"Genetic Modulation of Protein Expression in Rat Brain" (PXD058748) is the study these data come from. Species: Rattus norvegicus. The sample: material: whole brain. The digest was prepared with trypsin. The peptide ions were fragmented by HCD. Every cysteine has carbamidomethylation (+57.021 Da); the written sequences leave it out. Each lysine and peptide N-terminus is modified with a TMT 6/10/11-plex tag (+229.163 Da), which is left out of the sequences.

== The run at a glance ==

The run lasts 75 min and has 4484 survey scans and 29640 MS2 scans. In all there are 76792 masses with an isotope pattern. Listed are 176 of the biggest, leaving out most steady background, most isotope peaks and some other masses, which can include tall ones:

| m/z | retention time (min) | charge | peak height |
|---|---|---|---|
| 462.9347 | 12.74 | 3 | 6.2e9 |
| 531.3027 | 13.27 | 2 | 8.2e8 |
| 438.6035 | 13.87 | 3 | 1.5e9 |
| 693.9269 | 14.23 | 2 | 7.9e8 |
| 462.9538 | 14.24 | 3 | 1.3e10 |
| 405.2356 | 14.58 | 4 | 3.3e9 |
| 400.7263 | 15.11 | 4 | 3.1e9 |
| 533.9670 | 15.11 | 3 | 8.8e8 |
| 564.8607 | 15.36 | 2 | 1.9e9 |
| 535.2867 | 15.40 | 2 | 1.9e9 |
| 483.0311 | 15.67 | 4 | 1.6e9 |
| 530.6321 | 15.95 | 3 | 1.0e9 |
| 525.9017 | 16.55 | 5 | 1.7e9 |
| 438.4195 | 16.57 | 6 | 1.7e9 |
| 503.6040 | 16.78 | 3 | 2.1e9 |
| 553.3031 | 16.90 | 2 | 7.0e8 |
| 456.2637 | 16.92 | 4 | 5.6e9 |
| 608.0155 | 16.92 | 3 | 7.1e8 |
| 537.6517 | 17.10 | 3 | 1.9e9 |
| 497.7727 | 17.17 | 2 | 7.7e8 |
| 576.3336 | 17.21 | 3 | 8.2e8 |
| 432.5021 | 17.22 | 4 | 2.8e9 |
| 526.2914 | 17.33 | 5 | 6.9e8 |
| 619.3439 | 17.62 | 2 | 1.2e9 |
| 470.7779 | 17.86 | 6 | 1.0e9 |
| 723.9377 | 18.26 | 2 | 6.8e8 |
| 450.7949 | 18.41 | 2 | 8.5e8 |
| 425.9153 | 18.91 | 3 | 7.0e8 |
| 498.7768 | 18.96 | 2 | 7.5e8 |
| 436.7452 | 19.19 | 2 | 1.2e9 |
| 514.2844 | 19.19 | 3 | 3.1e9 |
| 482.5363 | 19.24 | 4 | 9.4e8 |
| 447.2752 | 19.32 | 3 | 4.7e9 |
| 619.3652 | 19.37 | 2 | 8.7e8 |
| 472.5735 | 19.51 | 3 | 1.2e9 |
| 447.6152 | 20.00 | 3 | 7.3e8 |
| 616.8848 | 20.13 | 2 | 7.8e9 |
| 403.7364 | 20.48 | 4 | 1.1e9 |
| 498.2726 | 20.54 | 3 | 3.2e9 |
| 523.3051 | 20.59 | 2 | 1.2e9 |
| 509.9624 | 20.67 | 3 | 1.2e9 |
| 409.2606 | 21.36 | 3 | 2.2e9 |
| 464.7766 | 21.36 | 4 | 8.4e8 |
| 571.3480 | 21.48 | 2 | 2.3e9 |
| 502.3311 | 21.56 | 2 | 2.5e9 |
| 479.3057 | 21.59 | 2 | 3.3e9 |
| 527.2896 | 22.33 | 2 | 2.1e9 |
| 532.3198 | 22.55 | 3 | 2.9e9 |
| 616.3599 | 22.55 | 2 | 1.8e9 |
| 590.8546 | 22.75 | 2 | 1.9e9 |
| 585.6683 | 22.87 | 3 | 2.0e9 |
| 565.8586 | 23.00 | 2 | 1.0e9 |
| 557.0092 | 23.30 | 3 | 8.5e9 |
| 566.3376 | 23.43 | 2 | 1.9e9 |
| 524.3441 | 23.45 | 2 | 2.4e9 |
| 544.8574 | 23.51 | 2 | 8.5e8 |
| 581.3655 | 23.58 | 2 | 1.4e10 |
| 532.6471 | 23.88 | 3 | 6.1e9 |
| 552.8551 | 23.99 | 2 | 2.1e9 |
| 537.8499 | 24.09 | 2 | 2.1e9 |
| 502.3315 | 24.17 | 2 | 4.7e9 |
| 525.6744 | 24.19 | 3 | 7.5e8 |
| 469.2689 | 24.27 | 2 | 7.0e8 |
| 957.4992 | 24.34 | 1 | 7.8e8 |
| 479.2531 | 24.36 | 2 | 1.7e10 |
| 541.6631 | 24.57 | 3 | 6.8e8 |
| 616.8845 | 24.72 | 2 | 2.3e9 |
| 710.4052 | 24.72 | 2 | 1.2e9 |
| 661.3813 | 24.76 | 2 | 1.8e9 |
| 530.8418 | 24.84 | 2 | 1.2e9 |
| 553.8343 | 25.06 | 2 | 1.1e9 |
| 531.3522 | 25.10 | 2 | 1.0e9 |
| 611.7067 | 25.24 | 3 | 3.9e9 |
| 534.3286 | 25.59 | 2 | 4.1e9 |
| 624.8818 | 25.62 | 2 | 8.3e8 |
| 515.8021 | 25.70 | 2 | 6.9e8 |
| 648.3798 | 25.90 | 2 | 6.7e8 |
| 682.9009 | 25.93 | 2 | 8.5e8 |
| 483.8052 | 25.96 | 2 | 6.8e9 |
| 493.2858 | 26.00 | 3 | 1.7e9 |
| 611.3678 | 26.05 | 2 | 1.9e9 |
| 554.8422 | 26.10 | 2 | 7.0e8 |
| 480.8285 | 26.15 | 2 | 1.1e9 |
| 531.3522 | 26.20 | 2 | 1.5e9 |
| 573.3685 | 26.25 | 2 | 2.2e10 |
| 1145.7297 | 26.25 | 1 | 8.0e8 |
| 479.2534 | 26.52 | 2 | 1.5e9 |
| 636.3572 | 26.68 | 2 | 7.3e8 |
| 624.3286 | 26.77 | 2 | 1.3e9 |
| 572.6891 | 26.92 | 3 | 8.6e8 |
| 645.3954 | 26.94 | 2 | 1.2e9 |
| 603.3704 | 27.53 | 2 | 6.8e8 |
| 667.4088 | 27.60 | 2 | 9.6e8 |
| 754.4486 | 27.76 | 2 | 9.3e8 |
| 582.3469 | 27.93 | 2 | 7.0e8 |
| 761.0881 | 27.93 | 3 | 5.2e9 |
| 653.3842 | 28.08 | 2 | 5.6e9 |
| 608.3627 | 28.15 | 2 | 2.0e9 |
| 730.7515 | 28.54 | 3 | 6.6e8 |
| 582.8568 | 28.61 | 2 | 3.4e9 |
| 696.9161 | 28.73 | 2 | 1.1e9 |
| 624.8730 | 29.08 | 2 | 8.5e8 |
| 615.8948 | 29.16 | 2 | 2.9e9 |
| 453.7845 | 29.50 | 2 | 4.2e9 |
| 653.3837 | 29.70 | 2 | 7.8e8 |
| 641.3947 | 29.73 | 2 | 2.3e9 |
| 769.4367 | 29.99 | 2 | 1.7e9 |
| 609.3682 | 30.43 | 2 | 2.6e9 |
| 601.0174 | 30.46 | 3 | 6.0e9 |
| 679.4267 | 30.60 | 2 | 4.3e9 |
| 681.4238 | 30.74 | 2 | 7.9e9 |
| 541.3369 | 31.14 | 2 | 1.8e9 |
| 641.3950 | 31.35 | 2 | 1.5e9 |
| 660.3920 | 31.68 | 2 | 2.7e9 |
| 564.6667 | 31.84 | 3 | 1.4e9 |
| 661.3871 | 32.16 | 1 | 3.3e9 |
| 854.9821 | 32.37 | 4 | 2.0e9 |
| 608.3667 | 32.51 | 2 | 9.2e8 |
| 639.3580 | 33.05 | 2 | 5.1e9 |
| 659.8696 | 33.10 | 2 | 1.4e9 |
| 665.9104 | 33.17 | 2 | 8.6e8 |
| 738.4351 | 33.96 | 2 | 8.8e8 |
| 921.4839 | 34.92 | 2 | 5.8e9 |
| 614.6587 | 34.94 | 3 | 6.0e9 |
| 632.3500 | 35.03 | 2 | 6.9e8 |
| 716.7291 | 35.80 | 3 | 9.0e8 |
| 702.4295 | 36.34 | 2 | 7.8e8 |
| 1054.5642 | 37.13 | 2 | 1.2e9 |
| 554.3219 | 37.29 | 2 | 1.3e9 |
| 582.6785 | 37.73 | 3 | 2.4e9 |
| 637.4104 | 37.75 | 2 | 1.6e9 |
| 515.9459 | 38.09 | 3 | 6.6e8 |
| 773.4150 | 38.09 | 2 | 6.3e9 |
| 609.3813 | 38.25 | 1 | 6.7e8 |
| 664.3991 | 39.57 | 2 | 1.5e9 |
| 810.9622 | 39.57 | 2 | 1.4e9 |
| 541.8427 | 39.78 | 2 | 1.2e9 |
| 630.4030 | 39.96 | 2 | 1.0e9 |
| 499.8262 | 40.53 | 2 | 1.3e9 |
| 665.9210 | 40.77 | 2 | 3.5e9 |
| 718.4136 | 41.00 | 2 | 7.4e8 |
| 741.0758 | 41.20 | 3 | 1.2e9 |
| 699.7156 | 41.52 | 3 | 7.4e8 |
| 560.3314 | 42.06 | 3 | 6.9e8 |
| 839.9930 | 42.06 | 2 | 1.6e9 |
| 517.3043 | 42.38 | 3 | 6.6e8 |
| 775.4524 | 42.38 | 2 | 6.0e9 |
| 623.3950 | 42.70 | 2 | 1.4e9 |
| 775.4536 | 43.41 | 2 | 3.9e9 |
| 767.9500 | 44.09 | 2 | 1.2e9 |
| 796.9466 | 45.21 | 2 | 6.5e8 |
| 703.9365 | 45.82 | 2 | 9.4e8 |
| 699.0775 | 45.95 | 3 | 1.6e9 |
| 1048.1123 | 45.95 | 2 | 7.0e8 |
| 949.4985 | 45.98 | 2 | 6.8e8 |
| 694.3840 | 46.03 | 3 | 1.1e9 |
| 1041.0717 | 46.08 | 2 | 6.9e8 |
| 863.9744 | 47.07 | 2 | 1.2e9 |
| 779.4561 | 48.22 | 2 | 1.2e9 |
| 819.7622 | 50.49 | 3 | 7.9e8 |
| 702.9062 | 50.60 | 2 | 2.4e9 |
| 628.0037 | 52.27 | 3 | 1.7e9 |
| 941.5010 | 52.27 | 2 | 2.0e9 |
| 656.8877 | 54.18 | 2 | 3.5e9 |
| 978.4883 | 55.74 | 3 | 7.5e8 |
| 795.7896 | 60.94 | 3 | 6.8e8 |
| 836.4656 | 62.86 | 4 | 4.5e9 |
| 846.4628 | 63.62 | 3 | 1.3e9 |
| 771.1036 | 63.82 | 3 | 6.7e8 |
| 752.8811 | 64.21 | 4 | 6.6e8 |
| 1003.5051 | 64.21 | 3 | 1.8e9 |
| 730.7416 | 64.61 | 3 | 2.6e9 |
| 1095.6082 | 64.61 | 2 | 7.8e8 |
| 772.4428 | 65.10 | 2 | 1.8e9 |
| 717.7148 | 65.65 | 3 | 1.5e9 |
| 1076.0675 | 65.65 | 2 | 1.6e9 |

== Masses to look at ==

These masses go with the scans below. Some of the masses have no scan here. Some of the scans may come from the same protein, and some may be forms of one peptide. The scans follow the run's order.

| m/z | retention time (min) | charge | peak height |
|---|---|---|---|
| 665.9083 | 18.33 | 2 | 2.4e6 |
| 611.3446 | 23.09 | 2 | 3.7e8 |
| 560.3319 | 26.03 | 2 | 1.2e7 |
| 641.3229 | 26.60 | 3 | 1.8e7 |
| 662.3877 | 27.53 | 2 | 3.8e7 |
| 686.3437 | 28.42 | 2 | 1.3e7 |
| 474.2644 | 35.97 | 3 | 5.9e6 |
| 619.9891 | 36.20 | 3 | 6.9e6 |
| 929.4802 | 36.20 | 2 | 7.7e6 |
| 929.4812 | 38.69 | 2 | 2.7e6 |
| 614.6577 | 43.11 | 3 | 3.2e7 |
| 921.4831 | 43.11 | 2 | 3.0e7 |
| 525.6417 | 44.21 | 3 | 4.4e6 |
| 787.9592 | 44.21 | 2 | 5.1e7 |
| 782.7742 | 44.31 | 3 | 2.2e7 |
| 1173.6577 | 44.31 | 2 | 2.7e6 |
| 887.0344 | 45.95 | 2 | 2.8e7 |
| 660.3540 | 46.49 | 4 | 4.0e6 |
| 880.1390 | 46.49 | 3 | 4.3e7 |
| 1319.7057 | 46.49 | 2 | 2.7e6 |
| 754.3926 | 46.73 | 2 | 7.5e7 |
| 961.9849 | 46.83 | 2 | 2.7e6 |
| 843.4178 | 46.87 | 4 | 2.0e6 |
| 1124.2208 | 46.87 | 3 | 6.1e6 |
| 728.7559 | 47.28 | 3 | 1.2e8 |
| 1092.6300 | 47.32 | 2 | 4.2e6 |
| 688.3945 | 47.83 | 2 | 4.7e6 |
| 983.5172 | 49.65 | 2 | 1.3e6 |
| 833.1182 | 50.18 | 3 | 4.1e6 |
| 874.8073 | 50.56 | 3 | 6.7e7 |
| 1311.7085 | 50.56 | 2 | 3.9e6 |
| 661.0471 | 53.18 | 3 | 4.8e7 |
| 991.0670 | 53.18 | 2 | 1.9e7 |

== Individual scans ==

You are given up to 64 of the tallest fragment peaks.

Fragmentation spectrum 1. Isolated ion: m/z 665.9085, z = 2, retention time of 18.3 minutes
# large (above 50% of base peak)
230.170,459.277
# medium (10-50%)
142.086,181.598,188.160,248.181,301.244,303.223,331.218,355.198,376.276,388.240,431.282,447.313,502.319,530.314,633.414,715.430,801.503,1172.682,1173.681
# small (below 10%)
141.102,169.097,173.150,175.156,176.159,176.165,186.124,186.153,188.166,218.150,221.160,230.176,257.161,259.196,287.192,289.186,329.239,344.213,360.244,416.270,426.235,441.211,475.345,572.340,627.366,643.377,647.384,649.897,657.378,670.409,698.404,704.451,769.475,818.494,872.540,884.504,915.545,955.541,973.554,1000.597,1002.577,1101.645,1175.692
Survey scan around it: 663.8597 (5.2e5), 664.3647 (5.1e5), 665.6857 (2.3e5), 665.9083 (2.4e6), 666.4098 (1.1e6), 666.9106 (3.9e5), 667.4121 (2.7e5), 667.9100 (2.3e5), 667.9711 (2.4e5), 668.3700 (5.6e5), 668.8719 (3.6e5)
Assigned peaks: y1 +K = 376.276, y6 = 801.503, y7 +A = 872.540, y9 +GA = 1000.597, b1 +T = 331.218, b2 +G = 388.240, b3 +A = 459.277, b4 +A = 530.314, b9 = 955.541, a1 = 303.223, a2 = 360.244, a3 = 431.282, a4 = 502.319, intact tag = 230.170
Candidate peptides:
* TGAATGAVPK - high
Protein: Armadillo repeat containing, X-linked 2 (Armcx2, A0A8I5ZLU9)

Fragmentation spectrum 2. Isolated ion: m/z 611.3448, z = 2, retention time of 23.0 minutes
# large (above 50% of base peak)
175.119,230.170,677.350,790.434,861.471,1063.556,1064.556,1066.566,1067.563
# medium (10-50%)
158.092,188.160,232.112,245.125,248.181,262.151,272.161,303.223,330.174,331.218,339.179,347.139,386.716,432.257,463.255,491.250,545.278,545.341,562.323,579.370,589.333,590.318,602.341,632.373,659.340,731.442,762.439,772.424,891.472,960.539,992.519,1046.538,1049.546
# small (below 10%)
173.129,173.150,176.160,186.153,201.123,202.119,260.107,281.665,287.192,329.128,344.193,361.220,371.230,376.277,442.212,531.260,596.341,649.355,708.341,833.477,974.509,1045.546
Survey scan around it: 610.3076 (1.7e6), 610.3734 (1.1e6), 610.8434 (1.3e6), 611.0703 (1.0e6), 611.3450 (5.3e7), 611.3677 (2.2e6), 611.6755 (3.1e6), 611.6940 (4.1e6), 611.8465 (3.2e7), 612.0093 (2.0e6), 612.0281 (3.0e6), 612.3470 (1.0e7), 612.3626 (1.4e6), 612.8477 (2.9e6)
Assigned peaks: y1 +R = 175.119, y2 +S = 262.151, y3 +V = 361.220, y4 +A = 432.257, y5 +L = 545.341, y6 +S = 632.373, y7 +V = 731.442, y8 +C = 891.472, b1 +T = 331.218, b2 +C = 491.250, b3 +V = 590.318, b4 +S = 677.350, b5 +L = 790.434, b6 +A = 861.471, b7 +V = 960.539, y1-NH3 = 158.092, y2-NH3 = 245.125, y3-NH3 = 344.193, b4-H2O = 659.340, b5-H2O = 772.424, a1 = 303.223, a2 = 463.255, a3 = 562.323, a4 = 649.355, a5 = 762.439, a6 = 833.477, p-H2O 2+ = 602.341, internal-SL-CO = 173.129, internal-SL = 201.123, internal-CV-CO = 232.112, internal-CV = 260.107, internal-SLA = 272.161, internal-CVS-H2O = 329.128, internal-CVS = 347.139, internal-VSLA = 371.230, intact tag = 230.170
Candidate peptides:
* TCVSLAVSR - very high
Protein: AP-2 complex subunit alpha (Ap2a1, A6JAU3)

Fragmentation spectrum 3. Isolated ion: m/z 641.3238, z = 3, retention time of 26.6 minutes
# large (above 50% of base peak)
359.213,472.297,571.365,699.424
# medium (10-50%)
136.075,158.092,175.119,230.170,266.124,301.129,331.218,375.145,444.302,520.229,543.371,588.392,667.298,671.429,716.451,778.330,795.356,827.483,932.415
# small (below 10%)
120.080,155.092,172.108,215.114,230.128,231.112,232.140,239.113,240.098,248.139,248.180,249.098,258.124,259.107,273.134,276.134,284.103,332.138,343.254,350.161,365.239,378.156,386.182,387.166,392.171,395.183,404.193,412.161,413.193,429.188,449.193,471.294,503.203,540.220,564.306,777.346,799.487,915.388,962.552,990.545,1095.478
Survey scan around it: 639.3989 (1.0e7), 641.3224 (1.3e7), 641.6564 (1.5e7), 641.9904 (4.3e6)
Assigned peaks: y1 +R = 175.119, y2 +G = 232.140, y3 +C = 392.171, y4 +Q = 520.229, y5 +F = 667.298, y6 +Q = 795.356, y7 +H = 932.415, y8 +Y = 1095.478, b1 +E = 359.213, b2 +L = 472.297, b3 +V = 571.365, b4 +Q = 699.424, b5 +Q = 827.483, b6 +Y = 990.545, b7 2+ +H = 564.306, y1-NH3 = 158.092, y2-NH3 = 215.114, y3-NH3 = 375.145, y4-NH3 = 503.203, y6-NH3 = 778.330, y7-NH3 = 915.388, a1 = 331.218, a2 = 444.302, a3 = 543.371, a4 = 671.429, a5 = 799.487, a6 = 962.552, internal-QF-CO = 248.139, internal-HQ = 266.124, internal-YH-CO = 273.134, internal-QF = 276.134, internal-YH = 301.129, internal-QFQ = 404.193, internal-HQF = 413.193, internal-QYH = 429.188, immonium F = 120.080, immonium Y = 136.075, intact tag = 230.170
Candidate peptides:
* ELVQQYHQFQCGR - very high
Protein: BRISC and BRCA1-A complex member 2 (Babam2, Q6P7Q1)

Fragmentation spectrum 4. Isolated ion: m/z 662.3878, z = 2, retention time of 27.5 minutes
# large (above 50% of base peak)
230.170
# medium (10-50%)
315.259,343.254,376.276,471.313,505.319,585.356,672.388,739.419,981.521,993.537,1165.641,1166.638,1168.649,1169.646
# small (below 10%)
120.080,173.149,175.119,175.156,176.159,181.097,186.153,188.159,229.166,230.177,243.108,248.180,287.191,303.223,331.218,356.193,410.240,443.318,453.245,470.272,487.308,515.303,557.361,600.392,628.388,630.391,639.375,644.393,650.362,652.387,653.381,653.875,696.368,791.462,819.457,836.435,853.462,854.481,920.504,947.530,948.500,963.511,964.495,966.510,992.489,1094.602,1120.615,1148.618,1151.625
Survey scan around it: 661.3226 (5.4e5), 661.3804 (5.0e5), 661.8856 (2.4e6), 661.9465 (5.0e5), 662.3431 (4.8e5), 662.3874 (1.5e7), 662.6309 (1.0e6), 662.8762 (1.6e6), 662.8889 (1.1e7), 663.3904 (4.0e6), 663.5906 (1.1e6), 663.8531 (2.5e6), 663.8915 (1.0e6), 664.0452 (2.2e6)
Assigned peaks: y1 +K = 376.276, y2 +E = 505.319, y3 +F = 652.387, y4 +S = 739.419, y5 +N = 853.462, y6 +Q = 981.521, b1 +I = 343.254, b2 +Q = 471.313, b3 +N = 585.356, b4 +S = 672.388, b5 +F = 819.457, b6 +E = 948.500, y2-H2O = 487.308, y5-NH3 = 836.435, y6-H2O = 963.511, y6-NH3 = 964.495, a1 = 315.259, a2 = 443.318, a3 = 557.361, a4 = 644.393, a5 = 791.462, a6 = 920.504, p-H2O 2+ = 653.381, p-NH3 2+ = 653.875, immonium F = 120.080, intact tag = 230.170
Candidate peptides:
* IQNSFEK - very high
Protein: Glycogen debranching enzyme (Agl, A6HVA9)

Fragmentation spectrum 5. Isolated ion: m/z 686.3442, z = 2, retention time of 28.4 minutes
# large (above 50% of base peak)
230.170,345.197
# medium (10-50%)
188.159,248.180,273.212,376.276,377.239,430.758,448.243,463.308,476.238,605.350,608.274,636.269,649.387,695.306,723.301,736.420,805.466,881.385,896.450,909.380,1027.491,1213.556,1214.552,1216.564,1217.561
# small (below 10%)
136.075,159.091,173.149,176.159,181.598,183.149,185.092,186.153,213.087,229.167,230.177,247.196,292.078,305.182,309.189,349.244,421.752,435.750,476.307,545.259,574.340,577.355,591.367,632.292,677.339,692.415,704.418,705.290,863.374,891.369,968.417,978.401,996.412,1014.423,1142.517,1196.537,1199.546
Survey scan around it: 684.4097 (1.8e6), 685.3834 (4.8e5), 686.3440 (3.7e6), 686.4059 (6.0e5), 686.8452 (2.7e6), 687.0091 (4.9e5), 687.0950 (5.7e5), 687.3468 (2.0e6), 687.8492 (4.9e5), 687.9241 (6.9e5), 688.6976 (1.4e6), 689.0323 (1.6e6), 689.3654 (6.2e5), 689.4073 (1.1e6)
Assigned peaks: y1 +K = 376.276, y2 +S = 463.308, y3 +W = 649.387, y4 +S = 736.420, y5 +C = 896.450, y6 +M = 1027.491, b1 +D = 345.197, b2 +M = 476.238, b3 +C = 636.269, b4 +S = 723.301, b5 +W = 909.380, b6 +S = 996.412, b4-H2O = 705.290, b5-H2O = 891.369, b6-H2O = 978.401, a2 = 448.243, a3 = 608.274, a4 = 695.306, a5 = 881.385, a6 = 968.417, p-H2O 2+ = 677.339, internal-MC = 292.078, immonium W = 159.091, intact tag = 230.170
Candidate peptides:
* DMCSWSK - very high
Protein: Unconventional myosin-Va (Myo5a, Q9QYF3)

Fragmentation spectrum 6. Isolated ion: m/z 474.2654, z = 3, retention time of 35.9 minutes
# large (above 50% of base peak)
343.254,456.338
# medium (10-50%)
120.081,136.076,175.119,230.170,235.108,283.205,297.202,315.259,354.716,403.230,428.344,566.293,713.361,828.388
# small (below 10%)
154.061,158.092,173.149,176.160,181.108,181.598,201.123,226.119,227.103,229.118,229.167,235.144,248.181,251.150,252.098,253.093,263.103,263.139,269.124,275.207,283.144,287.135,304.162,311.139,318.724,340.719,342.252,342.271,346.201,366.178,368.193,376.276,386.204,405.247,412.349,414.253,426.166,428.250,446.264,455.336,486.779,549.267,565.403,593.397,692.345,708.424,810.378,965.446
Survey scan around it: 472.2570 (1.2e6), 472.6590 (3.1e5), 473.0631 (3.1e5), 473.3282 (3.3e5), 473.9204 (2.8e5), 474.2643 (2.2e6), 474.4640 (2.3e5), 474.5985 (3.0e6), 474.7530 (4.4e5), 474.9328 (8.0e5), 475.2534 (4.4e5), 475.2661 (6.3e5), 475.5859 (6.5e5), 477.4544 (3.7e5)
Assigned peaks: y1 +R = 175.119, y2 +E = 304.162, y3 +V = 403.230, y4 +Y = 566.293, y5 +F = 713.361, y6 +D = 828.388, y7 +H = 965.446, b1 +I = 343.254, b2 +L = 456.338, b3 +H = 593.397, b3 2+ = 297.202, b4 +D = 708.424, b4 2+ = 354.716, b5 2+ +F = 428.250, y1-NH3 = 158.092, y2-NH3 = 287.135, y3-NH3 = 386.204, y4-NH3 = 549.267, y6-H2O = 810.378, a1 = 315.259, a2 = 428.344, a3 = 565.403, internal-VE-CO = 201.123, internal-VE = 229.118, internal-DF-CO = 235.108, internal-YV-CO = 235.144, internal-LH = 251.150, internal-HD = 253.093, internal-DF = 263.103, internal-YV = 263.139, internal-FY-CO = 283.144, internal-FY = 311.139, internal-LHD = 366.178, internal-DFY = 426.166, immonium F = 120.081, immonium Y = 136.076, intact tag = 230.170
Candidate peptides:
* ILHDFYVER - very high
Protein: RNA polymerase II-associated protein 3 (Rpap3, Q68FQ7)

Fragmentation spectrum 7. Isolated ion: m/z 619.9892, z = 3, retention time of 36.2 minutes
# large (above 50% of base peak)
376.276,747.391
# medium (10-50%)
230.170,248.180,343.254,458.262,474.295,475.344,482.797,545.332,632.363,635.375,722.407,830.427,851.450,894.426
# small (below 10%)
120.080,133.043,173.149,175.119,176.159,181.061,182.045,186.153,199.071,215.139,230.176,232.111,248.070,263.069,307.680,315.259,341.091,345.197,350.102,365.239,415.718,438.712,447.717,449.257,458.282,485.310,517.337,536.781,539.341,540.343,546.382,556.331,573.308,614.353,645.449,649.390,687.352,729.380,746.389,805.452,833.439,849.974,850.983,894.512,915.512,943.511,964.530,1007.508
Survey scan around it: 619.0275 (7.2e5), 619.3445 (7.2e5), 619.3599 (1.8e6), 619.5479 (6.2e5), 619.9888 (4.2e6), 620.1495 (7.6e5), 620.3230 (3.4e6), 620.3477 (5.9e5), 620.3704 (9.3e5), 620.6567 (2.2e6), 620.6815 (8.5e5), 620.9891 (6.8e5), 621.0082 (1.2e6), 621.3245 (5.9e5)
Assigned peaks: y1 +K = 376.276, y2 +V = 475.344, y3 +C = 635.375, y4 +S = 722.407, y5 +E = 851.450, y6 +I = 964.530, b1 +L = 343.254, b2 +M = 474.295, b3 +A = 545.332, b4 +S = 632.363, b5 +D = 747.391, b6 +M[Oxidation] = 894.426, b7 +I = 1007.508, y5-H2O = 833.439, b4-H2O = 614.353, b5-H2O = 729.380, b6-CH4SO = 830.427, b7-CH4SO = 943.511, a1 = 315.259, a3 = 517.337, internal-SC = 248.070, internal-DM[Oxidation] = 263.069, internal-SDM[Oxidation] = 350.102, immonium C(cam) = 133.043, intact tag = 230.170
Candidate peptides:
* LMASDM[Oxidation]IESCVK - very high
Protein: Calcium-dependent secretion activator 1 (Cadps, Q62717)

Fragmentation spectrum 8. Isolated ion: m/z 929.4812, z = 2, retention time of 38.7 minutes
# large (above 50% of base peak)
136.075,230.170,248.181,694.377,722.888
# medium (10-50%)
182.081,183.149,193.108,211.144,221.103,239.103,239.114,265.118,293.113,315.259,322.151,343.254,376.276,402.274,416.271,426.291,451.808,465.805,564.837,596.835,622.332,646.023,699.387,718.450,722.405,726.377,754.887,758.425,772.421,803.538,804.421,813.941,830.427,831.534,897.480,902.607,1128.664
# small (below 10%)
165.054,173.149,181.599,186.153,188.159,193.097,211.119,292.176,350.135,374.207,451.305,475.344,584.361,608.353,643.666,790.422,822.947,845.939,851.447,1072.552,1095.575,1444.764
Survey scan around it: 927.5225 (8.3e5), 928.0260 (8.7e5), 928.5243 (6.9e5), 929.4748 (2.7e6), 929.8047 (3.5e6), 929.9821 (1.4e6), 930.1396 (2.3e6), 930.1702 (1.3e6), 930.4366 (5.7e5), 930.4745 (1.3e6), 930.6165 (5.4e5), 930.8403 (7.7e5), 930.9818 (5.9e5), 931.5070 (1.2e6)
Same neutral mass as scan 7, in a different charge state, but 2 min later. A modification may sit on another residue here, which would move the fragments between the two sites. Recurring here: scan 7's b1, y1, y2, y4 and y5.
Assigned peaks: y1 +K = 376.276, y2 +V = 475.344, y4 +SC = 722.405, y5 +E = 851.447, y7 +MI = 1095.575, b1 +L = 343.254, b2-CH4SO = 426.291, b4-CH4SO = 584.361, b5-CH4SO = 699.387, b6-CH4SO = 830.427, b8-CH4SO = 1072.552, a1 = 315.259, p-CH4SO 2+ = 897.480, intact tag = 230.170
Candidate peptides:
* LM[Oxidation]ASDMIESCVK - moderate
* LMASDM[Oxidation]IESCVK - very low
The site of the modification is ambiguous.
Protein: Calcium-dependent secretion activator 1 (Cadps, Q62717)

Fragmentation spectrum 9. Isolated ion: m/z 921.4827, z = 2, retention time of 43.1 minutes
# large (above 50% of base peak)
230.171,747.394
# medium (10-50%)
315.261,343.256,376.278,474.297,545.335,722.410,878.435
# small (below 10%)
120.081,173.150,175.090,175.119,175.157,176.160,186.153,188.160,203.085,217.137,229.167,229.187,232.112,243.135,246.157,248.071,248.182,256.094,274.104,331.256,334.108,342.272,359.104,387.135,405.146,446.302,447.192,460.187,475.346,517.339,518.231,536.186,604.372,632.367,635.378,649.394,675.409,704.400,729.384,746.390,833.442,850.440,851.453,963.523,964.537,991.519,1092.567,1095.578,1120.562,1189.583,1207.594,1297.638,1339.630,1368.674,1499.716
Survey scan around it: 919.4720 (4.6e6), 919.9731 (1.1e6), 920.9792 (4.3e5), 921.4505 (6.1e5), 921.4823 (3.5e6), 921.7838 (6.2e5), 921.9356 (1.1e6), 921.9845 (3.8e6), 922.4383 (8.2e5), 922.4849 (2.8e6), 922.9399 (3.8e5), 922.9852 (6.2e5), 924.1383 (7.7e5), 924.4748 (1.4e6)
Compared with scan 7, this peptide measures about 15.99 Da lighter. The peaks in common include that scan's b4, b5, y1, y2, y3, y4, y5 and y6. Shifted by that mass: scan 7's b6 to 878.435, b7 to 991.519.
Assigned peaks: y1 +K = 376.278, y2 +V = 475.346, y3 +C = 635.378, y4 +S = 722.410, y5 +E = 851.453, y6 +I = 964.537, y7 +M = 1095.578, y9 +SD = 1297.638, y10 +A = 1368.674, y11 +M = 1499.716, b1 +L = 343.256, b2 +M = 474.297, b3 +A = 545.335, b4 +S = 632.367, b5 +D = 747.394, b6 +M = 878.435, b7 +I = 991.519, b8 +E = 1120.562, b9 +S = 1207.594, y4-H2O = 704.400, y5-H2O = 833.442, b5-H2O = 729.384, b9-H2O = 1189.583, a1 = 315.261, a2 = 446.302, a3 = 517.339, a4 = 604.372, a6 = 850.440, a7 = 963.523, a8 = 1092.567, internal-MA-CO = 175.090, internal-MA = 203.085, internal-IE = 243.135, internal-SC = 248.071, internal-ASD-H2O = 256.094, internal-ASD = 274.104, internal-SDM = 334.108, internal-MASD = 405.146, internal-SDMI = 447.192, intact tag = 230.171
Candidate peptides:
* LMASDMIESCVK - very high
Protein: Calcium-dependent secretion activator 1 (Cadps, Q62717)

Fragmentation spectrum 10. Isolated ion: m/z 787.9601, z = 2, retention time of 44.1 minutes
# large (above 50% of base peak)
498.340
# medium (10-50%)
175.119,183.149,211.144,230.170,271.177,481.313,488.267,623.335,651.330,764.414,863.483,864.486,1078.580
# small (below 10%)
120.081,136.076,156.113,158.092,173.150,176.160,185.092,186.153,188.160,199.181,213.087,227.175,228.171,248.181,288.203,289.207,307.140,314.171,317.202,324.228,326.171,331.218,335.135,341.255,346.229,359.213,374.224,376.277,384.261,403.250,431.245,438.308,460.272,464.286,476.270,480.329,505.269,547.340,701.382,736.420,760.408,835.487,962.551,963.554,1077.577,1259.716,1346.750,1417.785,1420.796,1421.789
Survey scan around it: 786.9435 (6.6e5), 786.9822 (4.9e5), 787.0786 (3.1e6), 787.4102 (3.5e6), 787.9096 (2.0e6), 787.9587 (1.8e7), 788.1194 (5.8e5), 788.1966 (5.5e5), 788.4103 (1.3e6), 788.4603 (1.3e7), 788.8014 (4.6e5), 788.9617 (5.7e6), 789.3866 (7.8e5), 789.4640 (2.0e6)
Assigned peaks: y1 +R = 175.119, y2 +L = 288.203, y4 +PI = 498.340, b1 +S = 317.202, b2 +G = 374.224, b3 +G = 431.245, b4 +G = 488.267, b5 +Y = 651.330, b6 +I = 764.414, b7 +V = 863.483, b8 +V = 962.551, b9 +D = 1077.577, y1-NH3 = 158.092, y2-NH3 = 271.177, y3-NH3 = 384.261, y4-H2O = 480.329, y4-NH3 = 481.313, a1 = 289.207, a2 = 346.229, a3 = 403.250, a4 = 460.272, a5 = 623.335, a6 = 736.420, a7 = 835.487, internal-PI-CO = 183.149, internal-DP-CO = 185.092, internal-IL-CO = 199.181, internal-PI = 211.144, internal-DP = 213.087, internal-IL = 227.175, internal-VVD = 314.171, internal-PIL = 324.228, internal-DPI = 326.171, internal-GGGY = 335.135, immonium Y = 136.076, intact tag = 230.170, b7 isotope = 864.486
Candidate peptides:
* SGGGYIVVDPILR - very high
Protein: Glycogen debranching enzyme (Agl, A6HVA9)

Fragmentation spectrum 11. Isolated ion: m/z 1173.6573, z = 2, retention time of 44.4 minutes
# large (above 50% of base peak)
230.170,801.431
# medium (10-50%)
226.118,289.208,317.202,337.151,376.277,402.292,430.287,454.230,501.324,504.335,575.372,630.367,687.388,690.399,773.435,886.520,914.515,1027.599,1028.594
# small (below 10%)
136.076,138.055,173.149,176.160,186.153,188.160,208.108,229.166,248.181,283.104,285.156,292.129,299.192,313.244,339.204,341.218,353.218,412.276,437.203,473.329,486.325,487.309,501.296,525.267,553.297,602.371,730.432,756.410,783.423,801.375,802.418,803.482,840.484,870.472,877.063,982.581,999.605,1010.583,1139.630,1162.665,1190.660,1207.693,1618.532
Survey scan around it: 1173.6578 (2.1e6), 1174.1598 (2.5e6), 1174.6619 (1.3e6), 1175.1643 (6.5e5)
Assigned peaks: y1 +K = 376.277, y2 +Q = 504.335, y3 +A = 575.372, y4 +D = 690.399, y5 +L = 803.482, y7 +PQ = 1028.594, b1 +S = 317.202, b2 +L = 430.287, b3 +A = 501.324, b4 +E = 630.367, b5 +G = 687.388, b6 +N = 801.431, b7 +L = 914.515, b8 +L = 1027.599, b9 +Y = 1190.660, y2-H2O = 486.325, y2-NH3 = 487.309, y8-NH3 = 1139.630, b2-H2O = 412.276, b6-H2O = 783.423, a1 = 289.208, a2 = 402.292, a3 = 473.329, a4 = 602.371, a6 = 773.435, a7 = 886.520, a8 = 999.605, a9 = 1162.665, internal-QP = 226.118, internal-GNL = 285.156, internal-YQ = 292.129, internal-PQL = 339.204, internal-NLL = 341.218, internal-PQLD = 454.230, internal-PQLDA = 525.267, immonium Y = 136.076, intact tag = 230.170
Candidate peptides:
* SLAEGNLLYQPQLDAQK - very high
Protein: VPS37B subunit of ESCRT-I (Vps37b, D3ZU64)

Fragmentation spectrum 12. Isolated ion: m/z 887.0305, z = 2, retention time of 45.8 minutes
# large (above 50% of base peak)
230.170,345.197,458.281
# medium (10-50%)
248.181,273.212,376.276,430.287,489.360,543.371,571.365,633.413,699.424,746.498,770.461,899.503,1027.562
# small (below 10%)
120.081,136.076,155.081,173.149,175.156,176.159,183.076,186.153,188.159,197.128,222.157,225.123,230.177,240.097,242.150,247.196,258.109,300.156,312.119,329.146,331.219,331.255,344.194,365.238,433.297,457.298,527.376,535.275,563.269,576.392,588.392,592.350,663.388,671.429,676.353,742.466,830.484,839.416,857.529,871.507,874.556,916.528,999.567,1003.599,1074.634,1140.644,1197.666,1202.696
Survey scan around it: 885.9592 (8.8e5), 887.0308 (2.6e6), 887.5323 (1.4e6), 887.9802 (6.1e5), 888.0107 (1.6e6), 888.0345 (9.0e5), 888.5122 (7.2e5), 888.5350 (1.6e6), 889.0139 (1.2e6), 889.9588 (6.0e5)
Assigned peaks: y1 +K = 376.276, y2 +L = 489.360, y3 +S = 576.392, y4 +G = 633.413, y5 +L = 746.498, y6 +Q = 874.556, y7 +E = 1003.599, y8 +A = 1074.634, y9 +Q = 1202.696, b1 +D = 345.197, b2 +L = 458.281, b3 +L = 571.365, b4 +Q = 699.424, b5 +A = 770.461, b6 +E = 899.503, b7 +Q = 1027.562, b8 +L = 1140.644, b9 +G = 1197.666, y6-NH3 = 857.529, a2 = 430.287, a3 = 543.371, a4 = 671.429, a5 = 742.466, a6 = 871.507, a7 = 999.567, internal-EQ-H2O = 240.097, internal-LQ = 242.150, internal-EQ = 258.109, internal-QAE = 329.146, intact tag = 230.170
Candidate peptides:
* DLLQAEQLGSLK - very high
Protein: Nuclear pore complex protein Nup133 (Nup133, D3Z8B2)
Probably mixed in: DMSLYASLASEK (2+, m/z 886.98): b3 = 563.269, y3 = 592.350, y4 = 663.388, b4 = 676.353, b5 = 839.416

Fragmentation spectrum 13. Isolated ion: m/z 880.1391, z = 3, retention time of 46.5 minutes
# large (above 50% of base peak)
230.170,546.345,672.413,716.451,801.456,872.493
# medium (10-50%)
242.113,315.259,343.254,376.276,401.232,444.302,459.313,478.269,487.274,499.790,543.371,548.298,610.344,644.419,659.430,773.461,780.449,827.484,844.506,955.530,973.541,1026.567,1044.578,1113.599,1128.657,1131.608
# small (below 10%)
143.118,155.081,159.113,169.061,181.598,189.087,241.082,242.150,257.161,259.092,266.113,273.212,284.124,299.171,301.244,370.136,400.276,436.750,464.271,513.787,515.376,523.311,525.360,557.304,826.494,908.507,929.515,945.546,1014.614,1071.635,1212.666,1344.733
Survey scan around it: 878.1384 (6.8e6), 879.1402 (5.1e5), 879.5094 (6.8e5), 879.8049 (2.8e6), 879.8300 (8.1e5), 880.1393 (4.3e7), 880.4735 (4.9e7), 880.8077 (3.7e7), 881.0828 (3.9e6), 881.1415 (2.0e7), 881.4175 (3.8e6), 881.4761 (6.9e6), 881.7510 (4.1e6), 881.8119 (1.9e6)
Assigned peaks: y1 +K = 376.276, y2 +M[Oxidation] = 523.311, y3 +S = 610.344, y5 +GI = 780.449, y6 +Q = 908.507, b1 +L = 343.254, b2 +T = 444.302, b3 +V = 543.371, b4 +E = 672.413, b5 +E = 801.456, b6 +A = 872.493, b7 +T = 973.541, b8 +A = 1044.578, b9 +S = 1131.608, y2-CH4SO = 459.313, y3-CH4SO = 546.345, y4-CH4SO = 659.430, y5-CH4SO = 716.451, y6-CH4SO = 844.506, y8-CH4SO = 1014.614, y9-CH4SO = 1071.635, y10-CH4SO = 1128.657, y12-CH4SO = 1344.733, b3-H2O = 525.360, b7-H2O = 955.530, b8-H2O = 1026.567, b9-H2O = 1113.599, b10-H2O = 1212.666, a1 = 315.259, a3 = 515.376, a4 = 644.419, a5 = 773.461, a7 = 945.546, internal-EE-H2O = 241.082, internal-LQ = 242.150, internal-EE = 259.092, internal-GLQ = 299.171, intact tag = 230.170
Candidate peptides:
* LTVEEATASVSEGGGLQGISM[Oxidation]K - very high
Protein: a variant or close relative of Calcium-dependent secretion activator 1 (Cadps, Q62717)

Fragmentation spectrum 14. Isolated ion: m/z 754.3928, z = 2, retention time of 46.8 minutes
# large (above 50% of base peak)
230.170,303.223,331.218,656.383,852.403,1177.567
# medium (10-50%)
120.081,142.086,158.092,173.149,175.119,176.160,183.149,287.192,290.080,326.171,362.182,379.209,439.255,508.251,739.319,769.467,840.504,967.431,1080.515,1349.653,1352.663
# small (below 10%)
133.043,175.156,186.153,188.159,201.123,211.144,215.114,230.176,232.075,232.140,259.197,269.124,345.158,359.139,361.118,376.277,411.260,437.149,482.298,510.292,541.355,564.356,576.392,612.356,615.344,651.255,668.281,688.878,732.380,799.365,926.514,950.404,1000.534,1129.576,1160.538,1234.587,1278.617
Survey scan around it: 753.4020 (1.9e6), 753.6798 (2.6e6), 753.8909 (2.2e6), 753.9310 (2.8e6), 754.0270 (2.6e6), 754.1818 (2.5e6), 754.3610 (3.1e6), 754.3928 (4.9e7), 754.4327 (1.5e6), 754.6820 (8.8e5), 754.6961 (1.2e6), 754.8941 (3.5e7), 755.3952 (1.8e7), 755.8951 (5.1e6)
Assigned peaks: y1 +R = 175.119, y2 +G = 232.140, y3 +F = 379.209, y4 +E = 508.251, y5 +C = 668.281, y6 +A = 739.319, y7 +L = 852.403, y8 +D = 967.431, y9 +L = 1080.515, y10 +P = 1177.567, b1 +T = 331.218, b3 +PL = 541.355, b4 +D = 656.383, b5 +L = 769.467, b6 +A = 840.504, b7 +C = 1000.534, b8 +E = 1129.576, y1-NH3 = 158.092, y2-NH3 = 215.114, y3-NH3 = 362.182, y5-NH3 = 651.255, y8-NH3 = 950.404, y10-NH3 = 1160.538, a1 = 303.223, internal-PL-CO = 183.149, internal-PL = 211.144, internal-AC = 232.075, internal-CE = 290.080, internal-PLD = 326.171, internal-LAC = 345.158, internal-ACE = 361.118, internal-CEF = 437.149, internal-PLDL = 439.255, internal-PLDLA = 510.292, immonium F = 120.081, immonium C(cam) = 133.043, intact tag = 230.170
Candidate peptides:
* TPLDLACEFGR - very high
Protein: Caskin-1 (Caskin1, Q8VHK2)

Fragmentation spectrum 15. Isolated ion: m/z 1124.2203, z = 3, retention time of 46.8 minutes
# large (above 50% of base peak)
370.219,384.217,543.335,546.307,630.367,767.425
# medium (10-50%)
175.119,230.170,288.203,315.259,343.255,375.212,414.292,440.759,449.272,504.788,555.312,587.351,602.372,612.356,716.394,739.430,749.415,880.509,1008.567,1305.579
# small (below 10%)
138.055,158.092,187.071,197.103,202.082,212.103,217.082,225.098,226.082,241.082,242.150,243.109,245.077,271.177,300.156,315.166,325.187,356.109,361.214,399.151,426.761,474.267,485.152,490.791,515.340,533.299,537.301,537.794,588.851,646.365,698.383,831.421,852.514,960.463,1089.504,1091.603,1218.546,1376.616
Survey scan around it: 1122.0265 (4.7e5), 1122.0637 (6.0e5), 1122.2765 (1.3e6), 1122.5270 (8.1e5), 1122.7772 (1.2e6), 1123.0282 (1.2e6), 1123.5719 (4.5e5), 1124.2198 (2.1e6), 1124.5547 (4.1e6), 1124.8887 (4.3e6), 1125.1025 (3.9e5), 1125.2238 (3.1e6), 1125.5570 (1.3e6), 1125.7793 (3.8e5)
Assigned peaks: y1 +R = 175.119, y2 +L = 288.203, y4 +GE = 474.267, y5 +L = 587.351, y6 +E = 716.394, y7 +D = 831.421, y8 +E = 960.463, y9 +E = 1089.504, y10 +E = 1218.546, y11 +S = 1305.579, y12 +A = 1376.616, b1 +I = 343.255, b2 +A = 414.292, b3 +E = 543.335, b4 +S = 630.367, b5 +H = 767.425, b5 2+ = 384.217, b6 +L = 880.509, b6 2+ = 440.759, b7 +Q = 1008.567, b7 2+ = 504.788, b8 2+ +T = 555.312, y1-NH3 = 158.092, y2-NH3 = 271.177, y6-H2O = 698.383, b4-H2O = 612.356, b5-H2O = 749.415, b5-H2O 2+ = 375.212, b8-H2O = 1091.603, b8-H2O 2+ = 546.307, b10-H2O 2+ = 646.365, a1 = 315.259, a3 = 515.340, a4 = 602.372, a5 = 739.430, a6 = 852.514, internal-GE = 187.071, internal-SH-CO = 197.103, internal-SN = 202.082, internal-ES = 217.082, internal-SH = 225.098, internal-LQ = 242.150, internal-NQ = 243.109, internal-ED = 245.077, internal-ELG = 300.156, internal-ISN = 315.166, intact tag = 230.170
Candidate peptides:
* IAESHLQTISNLSENQASEEEDELGELR - very high
Protein: Protein phosphatase 1 regulatory subunit 1B (Ppp1r1b, Q6J4I0)

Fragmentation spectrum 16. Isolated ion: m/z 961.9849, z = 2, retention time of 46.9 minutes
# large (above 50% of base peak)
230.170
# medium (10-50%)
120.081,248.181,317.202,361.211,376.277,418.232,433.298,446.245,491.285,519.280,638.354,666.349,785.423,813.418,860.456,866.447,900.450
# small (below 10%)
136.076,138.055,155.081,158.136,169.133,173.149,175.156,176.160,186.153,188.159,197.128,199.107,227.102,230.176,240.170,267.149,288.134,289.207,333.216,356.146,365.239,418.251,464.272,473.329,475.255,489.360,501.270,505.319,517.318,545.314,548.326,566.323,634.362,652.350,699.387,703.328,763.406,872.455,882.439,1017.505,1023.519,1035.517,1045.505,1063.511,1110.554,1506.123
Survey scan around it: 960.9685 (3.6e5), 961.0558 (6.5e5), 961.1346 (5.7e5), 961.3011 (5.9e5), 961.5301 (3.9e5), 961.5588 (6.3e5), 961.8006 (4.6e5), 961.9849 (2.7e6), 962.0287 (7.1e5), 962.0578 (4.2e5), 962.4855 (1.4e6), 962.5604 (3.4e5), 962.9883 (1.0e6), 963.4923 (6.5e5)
Assigned peaks: y1 +K = 376.277, y2 +E = 505.319, y3 +E = 634.362, y4 +E = 763.406, y5 +P = 860.456, y6 +Y = 1023.519, y7 +S = 1110.554, b1 +M = 361.211, b2 +G = 418.232, b3 +T = 519.280, b4 +F = 666.349, b5 +F = 813.418, b6 +S = 900.450, b7 +Y = 1063.511, b3-H2O = 501.270, b6-H2O = 882.439, b7-H2O = 1045.505, a1 = 333.216, a3 = 491.285, a4 = 638.354, a5 = 785.423, a6 = 872.455, a7 = 1035.517, internal-PEE = 356.146, immonium F = 120.081, immonium Y = 136.076, intact tag = 230.170
Candidate peptides:
* MGTFFSYPEEEK - very high
Protein: SAM and SH3 domain containing 1 (Sash1, A0A8I6GLI1)

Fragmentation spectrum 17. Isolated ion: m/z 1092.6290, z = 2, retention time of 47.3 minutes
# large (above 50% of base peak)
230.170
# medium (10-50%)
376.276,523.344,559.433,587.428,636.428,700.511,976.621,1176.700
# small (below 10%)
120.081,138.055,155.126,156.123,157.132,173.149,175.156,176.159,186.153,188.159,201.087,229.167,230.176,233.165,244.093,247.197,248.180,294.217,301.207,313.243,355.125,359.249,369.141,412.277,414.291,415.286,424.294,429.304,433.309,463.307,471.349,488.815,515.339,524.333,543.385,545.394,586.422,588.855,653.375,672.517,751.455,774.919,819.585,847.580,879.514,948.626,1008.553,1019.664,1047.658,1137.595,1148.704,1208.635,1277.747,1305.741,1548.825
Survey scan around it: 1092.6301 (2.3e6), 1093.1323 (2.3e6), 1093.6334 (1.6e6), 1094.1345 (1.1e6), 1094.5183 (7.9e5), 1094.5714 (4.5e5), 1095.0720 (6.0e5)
Assigned peaks: y1 +K = 376.276, y2 +F = 523.344, y3 +L = 636.428, y4 +D = 751.455, y5 +Q = 879.514, y6 +E = 1008.553, y7 +E = 1137.595, y8 +A = 1208.635, b1 +K = 587.428, b2 +L = 700.511, b3 +F = 847.580, b4 +E = 976.621, b5 +A = 1047.658, b6 +E = 1176.700, b6 2+ = 588.855, b7 +E = 1305.741, b7 2+ = 653.375, b9 +QD = 1548.825, b9 2+ = 774.919, y1-NH3 = 359.249, a1 = 559.433, a2 = 672.517, a3 = 819.585, a4 = 948.626, a5 = 1019.664, a6 = 1148.704, a7 = 1277.747, internal-EA = 201.087, internal-QD = 244.093, immonium F = 120.081, intact tag = 230.170
Candidate peptides:
* KLFEAEEQDLFK - very high
Protein: EH domain-containing protein 1 (Ehd1, Q641Z6) (or a close relative)

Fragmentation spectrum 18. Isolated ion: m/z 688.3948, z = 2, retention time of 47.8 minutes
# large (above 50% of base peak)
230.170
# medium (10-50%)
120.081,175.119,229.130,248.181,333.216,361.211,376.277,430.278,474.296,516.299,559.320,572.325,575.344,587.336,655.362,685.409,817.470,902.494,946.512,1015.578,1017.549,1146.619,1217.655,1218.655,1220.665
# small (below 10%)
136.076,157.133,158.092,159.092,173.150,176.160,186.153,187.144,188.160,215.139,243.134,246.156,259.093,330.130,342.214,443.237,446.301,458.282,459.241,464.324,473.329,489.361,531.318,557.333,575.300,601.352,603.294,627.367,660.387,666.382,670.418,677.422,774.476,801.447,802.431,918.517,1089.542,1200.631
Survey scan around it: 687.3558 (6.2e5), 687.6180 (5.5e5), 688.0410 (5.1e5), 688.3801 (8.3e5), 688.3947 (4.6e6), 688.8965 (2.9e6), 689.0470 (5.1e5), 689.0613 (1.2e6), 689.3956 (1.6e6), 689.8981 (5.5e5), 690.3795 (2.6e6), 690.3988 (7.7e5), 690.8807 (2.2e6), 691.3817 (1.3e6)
Assigned peaks: y1 +R = 175.119, y2 +A = 246.156, y4 +AL = 430.278, y5 +E = 559.320, y7 +IE = 801.447, y8 +T = 902.494, y9 +I = 1015.578, b1 +M = 361.211, b2 +I = 474.296, b3 +T = 575.344, b5 +IE = 817.470, b6 +E = 946.512, b7 +A = 1017.549, y1-NH3 = 158.092, y2-NH3 = 229.130, y3-NH3 = 342.214, y8-NH3 2+ = 443.237, b3-H2O = 557.333, b4-H2O = 670.418, a1 = 333.216, a2 = 446.301, a6 = 918.517, internal-IT-CO = 187.144, internal-IT = 215.139, internal-IE = 243.134, internal-EE = 259.093, internal-EEA = 330.130, intact tag = 230.170
Candidate peptides:
* MITIEEALAR - very high
Protein: SAM and SH3 domain containing 1 (Sash1, A0A8I6GLI1)

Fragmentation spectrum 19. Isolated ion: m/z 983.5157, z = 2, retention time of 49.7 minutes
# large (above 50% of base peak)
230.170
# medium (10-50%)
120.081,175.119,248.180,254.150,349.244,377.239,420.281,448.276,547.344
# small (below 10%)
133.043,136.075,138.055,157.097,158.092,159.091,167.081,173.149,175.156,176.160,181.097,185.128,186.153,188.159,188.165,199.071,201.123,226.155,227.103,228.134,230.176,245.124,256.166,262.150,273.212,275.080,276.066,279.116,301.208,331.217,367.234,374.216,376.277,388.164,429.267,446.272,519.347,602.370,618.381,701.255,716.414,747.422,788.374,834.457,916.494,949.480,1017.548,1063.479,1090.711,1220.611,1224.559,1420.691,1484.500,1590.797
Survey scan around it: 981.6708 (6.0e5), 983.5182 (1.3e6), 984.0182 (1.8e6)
Assigned peaks: y1 +R = 175.119, y2 +S = 262.150, y4 +AL = 446.272, y8 2+ = 429.267, y9 +C = 1017.548, b1 +F = 377.239, b2 +A = 448.276, b3 +V = 547.344, b4 +A = 618.381, b5 +E = 747.422, b6 +S = 834.457, b7 +D = 949.480, y1-NH3 = 158.092, y2-NH3 = 245.124, a1 = 349.244, a2 = 420.281, a3 = 519.347, internal-LA = 185.128, internal-LS = 201.123, internal-NL = 228.134, internal-AIA = 256.166, internal-CN = 275.080, internal-DC = 276.066, internal-CNL = 388.164, immonium F = 120.081, immonium C(cam) = 133.043, intact tag = 230.170
Candidate peptides:
* FAVAESDCNLAIALSR - very high
Protein: RNA polymerase II-associated protein 3 (Rpap3, Q68FQ7)
Probably mixed in: ITGTNAEVM[Oxidation]PAQWEFQIGPCEGIR (3+, m/z 983.82): b4 = 602.370, b5 = 716.414, y7 = 788.374, b7 = 916.494

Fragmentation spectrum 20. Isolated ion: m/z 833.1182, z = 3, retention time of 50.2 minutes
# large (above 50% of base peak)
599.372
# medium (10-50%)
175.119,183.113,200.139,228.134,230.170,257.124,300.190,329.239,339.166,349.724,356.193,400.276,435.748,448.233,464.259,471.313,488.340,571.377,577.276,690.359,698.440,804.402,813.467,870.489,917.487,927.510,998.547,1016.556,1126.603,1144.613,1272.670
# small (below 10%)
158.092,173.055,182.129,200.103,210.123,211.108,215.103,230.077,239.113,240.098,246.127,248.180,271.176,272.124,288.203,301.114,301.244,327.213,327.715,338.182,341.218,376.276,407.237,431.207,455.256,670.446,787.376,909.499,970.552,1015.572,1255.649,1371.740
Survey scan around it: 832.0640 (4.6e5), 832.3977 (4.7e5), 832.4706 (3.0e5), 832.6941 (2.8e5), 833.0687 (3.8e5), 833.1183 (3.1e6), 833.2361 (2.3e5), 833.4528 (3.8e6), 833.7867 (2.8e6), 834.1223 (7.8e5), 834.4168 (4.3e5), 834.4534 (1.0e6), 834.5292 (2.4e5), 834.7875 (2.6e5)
Assigned peaks: y1 +R = 175.119, y2 +L = 288.203, y3 +C = 448.233, y4 +E = 577.276, y5 +I = 690.359, y6 +N = 804.402, y7 +L = 917.487, y8 +V = 1016.556, y9 +Q = 1144.613, y10 +Q = 1272.670, y11 +V = 1371.740, b1 +V = 329.239, b2 +A = 400.276, b3 +A = 471.313, b4 +Q = 599.372, b5 +V = 698.440, b6 +D = 813.467, b7 +G = 870.489, b8 +G = 927.510, b9 +A = 998.547, b10 +Q = 1126.603, y1-NH3 = 158.092, y2-NH3 = 271.176, y3-NH3 = 431.207, y6-NH3 = 787.376, y10-NH3 = 1255.649, b8-H2O = 909.499, a1 = 301.244, a4 = 571.377, a5 = 670.446, a9 = 970.552, internal-DG = 173.055, internal-AQ = 200.103, internal-QV-CO = 200.139, internal-VD = 215.103, internal-QV = 228.134, internal-DGG = 230.077, internal-QQ = 257.124, internal-VDG = 272.124, internal-DGGA = 301.114, internal-QVL = 341.218, internal-QVQ = 356.193, intact tag = 230.170
Candidate peptides:
* VAAQVDGGAQVQQVLNIECLR - very high
Protein: AP-2 complex subunit alpha (Ap2a1, A6JAU3)

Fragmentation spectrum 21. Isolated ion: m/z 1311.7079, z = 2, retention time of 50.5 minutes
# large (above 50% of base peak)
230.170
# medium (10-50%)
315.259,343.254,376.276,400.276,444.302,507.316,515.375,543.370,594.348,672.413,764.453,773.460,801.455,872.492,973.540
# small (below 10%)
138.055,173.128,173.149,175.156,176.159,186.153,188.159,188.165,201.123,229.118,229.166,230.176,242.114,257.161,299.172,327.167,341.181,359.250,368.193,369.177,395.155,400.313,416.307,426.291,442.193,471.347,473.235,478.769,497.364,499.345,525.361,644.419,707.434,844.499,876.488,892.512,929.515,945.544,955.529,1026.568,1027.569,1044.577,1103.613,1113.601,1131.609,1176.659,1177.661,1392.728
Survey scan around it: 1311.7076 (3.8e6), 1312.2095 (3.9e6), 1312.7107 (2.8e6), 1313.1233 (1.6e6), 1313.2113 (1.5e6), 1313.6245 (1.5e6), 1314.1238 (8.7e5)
Relative to scan 13, the neutral mass is about 15.99 Da lighter. The peaks in common include scan 13's b3, b4, b5, b6, b7, b8, b9 and y1. Moved by the same mass: scan 13's y2 to 507.316, y3 to 594.348, y5 to 764.453, y6 to 892.512.
Assigned peaks: y1 +K = 376.276, y2 +M = 507.316, y3 +S = 594.348, y4 +I = 707.434, y5 +G = 764.453, y6 +Q = 892.512, y10 = 1176.659, y12 +SE = 1392.728, b1 +L = 343.254, b2 +T = 444.302, b3 +V = 543.370, b4 +E = 672.413, b5 +E = 801.455, b6 +A = 872.492, b7 +T = 973.540, b8 +A = 1044.577, b9 +S = 1131.609, y1-NH3 = 359.250, b2-H2O = 426.291, b3-H2O = 525.361, b7-H2O = 955.529, b8-H2O = 1026.568, b9-H2O = 1113.601, a1 = 315.259, a2 = 416.307, a3 = 515.375, a4 = 644.419, a5 = 773.460, a6 = 844.499, a7 = 945.544, a9 = 1103.613, internal-TV-CO = 173.128, internal-TV = 201.123, internal-VE = 229.118, internal-GLQ = 299.172, intact tag = 230.170, y10 isotope = 1177.661
Candidate peptides:
* LTVEEATASVSEGGGLQGISMK - very high
Protein: a variant or close relative of Calcium-dependent secretion activator 1 (Cadps, Q62717)

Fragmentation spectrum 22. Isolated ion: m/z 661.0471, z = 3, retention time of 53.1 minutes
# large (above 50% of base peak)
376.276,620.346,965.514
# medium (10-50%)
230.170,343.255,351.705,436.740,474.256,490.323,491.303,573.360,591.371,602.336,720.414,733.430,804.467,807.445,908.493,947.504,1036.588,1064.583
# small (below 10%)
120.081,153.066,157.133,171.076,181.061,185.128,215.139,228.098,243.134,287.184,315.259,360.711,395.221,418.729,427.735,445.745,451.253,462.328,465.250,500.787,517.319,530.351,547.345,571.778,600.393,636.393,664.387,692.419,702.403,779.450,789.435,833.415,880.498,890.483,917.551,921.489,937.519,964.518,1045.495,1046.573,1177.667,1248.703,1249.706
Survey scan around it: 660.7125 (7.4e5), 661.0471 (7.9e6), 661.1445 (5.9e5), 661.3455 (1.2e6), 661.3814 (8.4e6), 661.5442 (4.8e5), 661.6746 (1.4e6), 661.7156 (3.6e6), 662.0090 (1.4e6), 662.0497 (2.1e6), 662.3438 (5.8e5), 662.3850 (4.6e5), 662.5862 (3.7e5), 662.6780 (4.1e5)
Assigned peaks: y1 +K = 376.276, y2 +D = 491.303, y3 +E = 620.346, y4 +L = 733.430, y5 +A = 804.467, y6 +L = 917.551, b1 +L = 343.255, b2 +F = 490.323, b3 +T = 591.371, b4 +E = 720.414, b5 +S = 807.445, b6 +T = 908.493, b7 +G = 965.514, b8 +V = 1064.583, b9 +L = 1177.667, b10 +A = 1248.703, y3-H2O = 602.336, b3-H2O = 573.360, b4-H2O = 702.403, b5-H2O = 789.435, b6-H2O = 890.483, b7-H2O = 947.504, b8-H2O = 1046.573, a1 = 315.259, a2 = 462.328, a4 = 692.419, a5 = 779.450, a6 = 880.498, a7 = 937.519, a8 = 1036.588, internal-LA-CO = 157.133, internal-LA = 185.128, internal-LE-CO = 215.139, internal-LE = 243.134, immonium F = 120.081, intact tag = 230.170, b10 isotope = 1249.706
Candidate peptides:
* LFTESTGVLALEDK - very high
Protein: Calcium-dependent secretion activator 1 (Cadps, Q62717)

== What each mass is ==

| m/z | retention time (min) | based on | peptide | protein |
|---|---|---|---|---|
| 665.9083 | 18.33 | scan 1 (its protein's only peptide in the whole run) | TGAATGAVPK | Armcx2 (rests on one peptide) |
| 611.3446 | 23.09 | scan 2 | TCVSLAVSR | Ap2a1 |
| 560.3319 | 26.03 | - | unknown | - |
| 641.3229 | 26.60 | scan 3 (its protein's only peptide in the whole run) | ELVQQYHQFQCGR | Babam2 (rests on one peptide) |
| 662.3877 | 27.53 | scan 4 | IQNSFEK | Agl |
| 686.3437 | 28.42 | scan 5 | DMCSWSK | Myo5a |
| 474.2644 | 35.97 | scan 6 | ILHDFYVER | Rpap3 |
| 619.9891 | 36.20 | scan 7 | LMASDM[Oxidation]IESCVK | Cadps |
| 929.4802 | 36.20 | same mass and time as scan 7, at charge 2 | LMASDM[Oxidation]IESCVK | Cadps |
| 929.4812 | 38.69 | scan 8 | LM[Oxidation]ASDMIESCVK (site uncertain) | Cadps |
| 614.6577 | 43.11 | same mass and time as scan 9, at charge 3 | LMASDMIESCVK | Cadps |
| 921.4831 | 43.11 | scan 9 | LMASDMIESCVK | Cadps |
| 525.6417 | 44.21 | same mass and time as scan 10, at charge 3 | SGGGYIVVDPILR | Agl |
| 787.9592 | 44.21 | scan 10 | SGGGYIVVDPILR | Agl |
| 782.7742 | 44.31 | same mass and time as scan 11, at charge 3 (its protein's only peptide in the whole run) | SLAEGNLLYQPQLDAQK | Vps37b (rests on one peptide) |
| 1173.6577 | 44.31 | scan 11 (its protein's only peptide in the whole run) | SLAEGNLLYQPQLDAQK | Vps37b (rests on one peptide) |
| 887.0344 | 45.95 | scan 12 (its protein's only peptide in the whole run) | DLLQAEQLGSLK | Nup133 (rests on one peptide) |
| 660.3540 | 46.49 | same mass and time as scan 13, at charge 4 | LTVEEATASVSEGGGLQGISM[Oxidation]K | a variant or close relative of Cadps |
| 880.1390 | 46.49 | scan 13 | LTVEEATASVSEGGGLQGISM[Oxidation]K | a variant or close relative of Cadps |
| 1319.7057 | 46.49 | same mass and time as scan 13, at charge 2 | LTVEEATASVSEGGGLQGISM[Oxidation]K | a variant or close relative of Cadps |
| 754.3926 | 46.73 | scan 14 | TPLDLACEFGR | Caskin1 |
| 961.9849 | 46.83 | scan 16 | MGTFFSYPEEEK | Sash1 |
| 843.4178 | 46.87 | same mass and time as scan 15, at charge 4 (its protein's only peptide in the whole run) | IAESHLQTISNLSENQASEEEDELGELR | Ppp1r1b (rests on one peptide) |
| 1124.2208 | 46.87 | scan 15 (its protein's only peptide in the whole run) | IAESHLQTISNLSENQASEEEDELGELR | Ppp1r1b (rests on one peptide) |
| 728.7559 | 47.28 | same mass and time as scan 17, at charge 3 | KLFEAEEQDLFK | Ehd1 (or a close relative) |
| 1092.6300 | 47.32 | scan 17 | KLFEAEEQDLFK | Ehd1 (or a close relative) |
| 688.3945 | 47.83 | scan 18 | MITIEEALAR | Sash1 |
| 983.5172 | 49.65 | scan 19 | FAVAESDCNLAIALSR | Rpap3 |
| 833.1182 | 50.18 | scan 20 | VAAQVDGGAQVQQVLNIECLR | Ap2a1 |
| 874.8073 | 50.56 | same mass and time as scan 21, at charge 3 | LTVEEATASVSEGGGLQGISMK | a variant or close relative of Cadps |
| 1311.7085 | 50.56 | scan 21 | LTVEEATASVSEGGGLQGISMK | a variant or close relative of Cadps |
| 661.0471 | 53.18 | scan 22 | LFTESTGVLALEDK | Cadps |
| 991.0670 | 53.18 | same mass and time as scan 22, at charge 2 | LFTESTGVLALEDK | Cadps |

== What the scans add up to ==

- Scans 2 and 20: 2 peptides of AP-2 complex subunit alpha (Ap2a1, A6JAU3). These scans cover residues 224-232 and 812-832 of its 977 residues.
- Scans 4 and 10: 2 peptides of Glycogen debranching enzyme (Agl, A6HVA9). These scans cover residues 102-114 and 1331-1337 of its 1532 residues.
- Scans 6 and 19: 2 peptides of RNA polymerase II-associated protein 3 (Rpap3, Q68FQ7). These scans cover residues 183-198 and 590-598 of its 659 residues.
- Scans 7, 8, 9, 13, 21 and 22: 3 peptides of Calcium-dependent secretion activator 1 (Cadps, Q62717) or of its close relatives.
- Scans 16 and 18: 2 peptides of SAM and SH3 domain containing 1 (Sash1, A0A8I6GLI1). These scans cover residues 197-206 and 366-377 of its 1397 residues.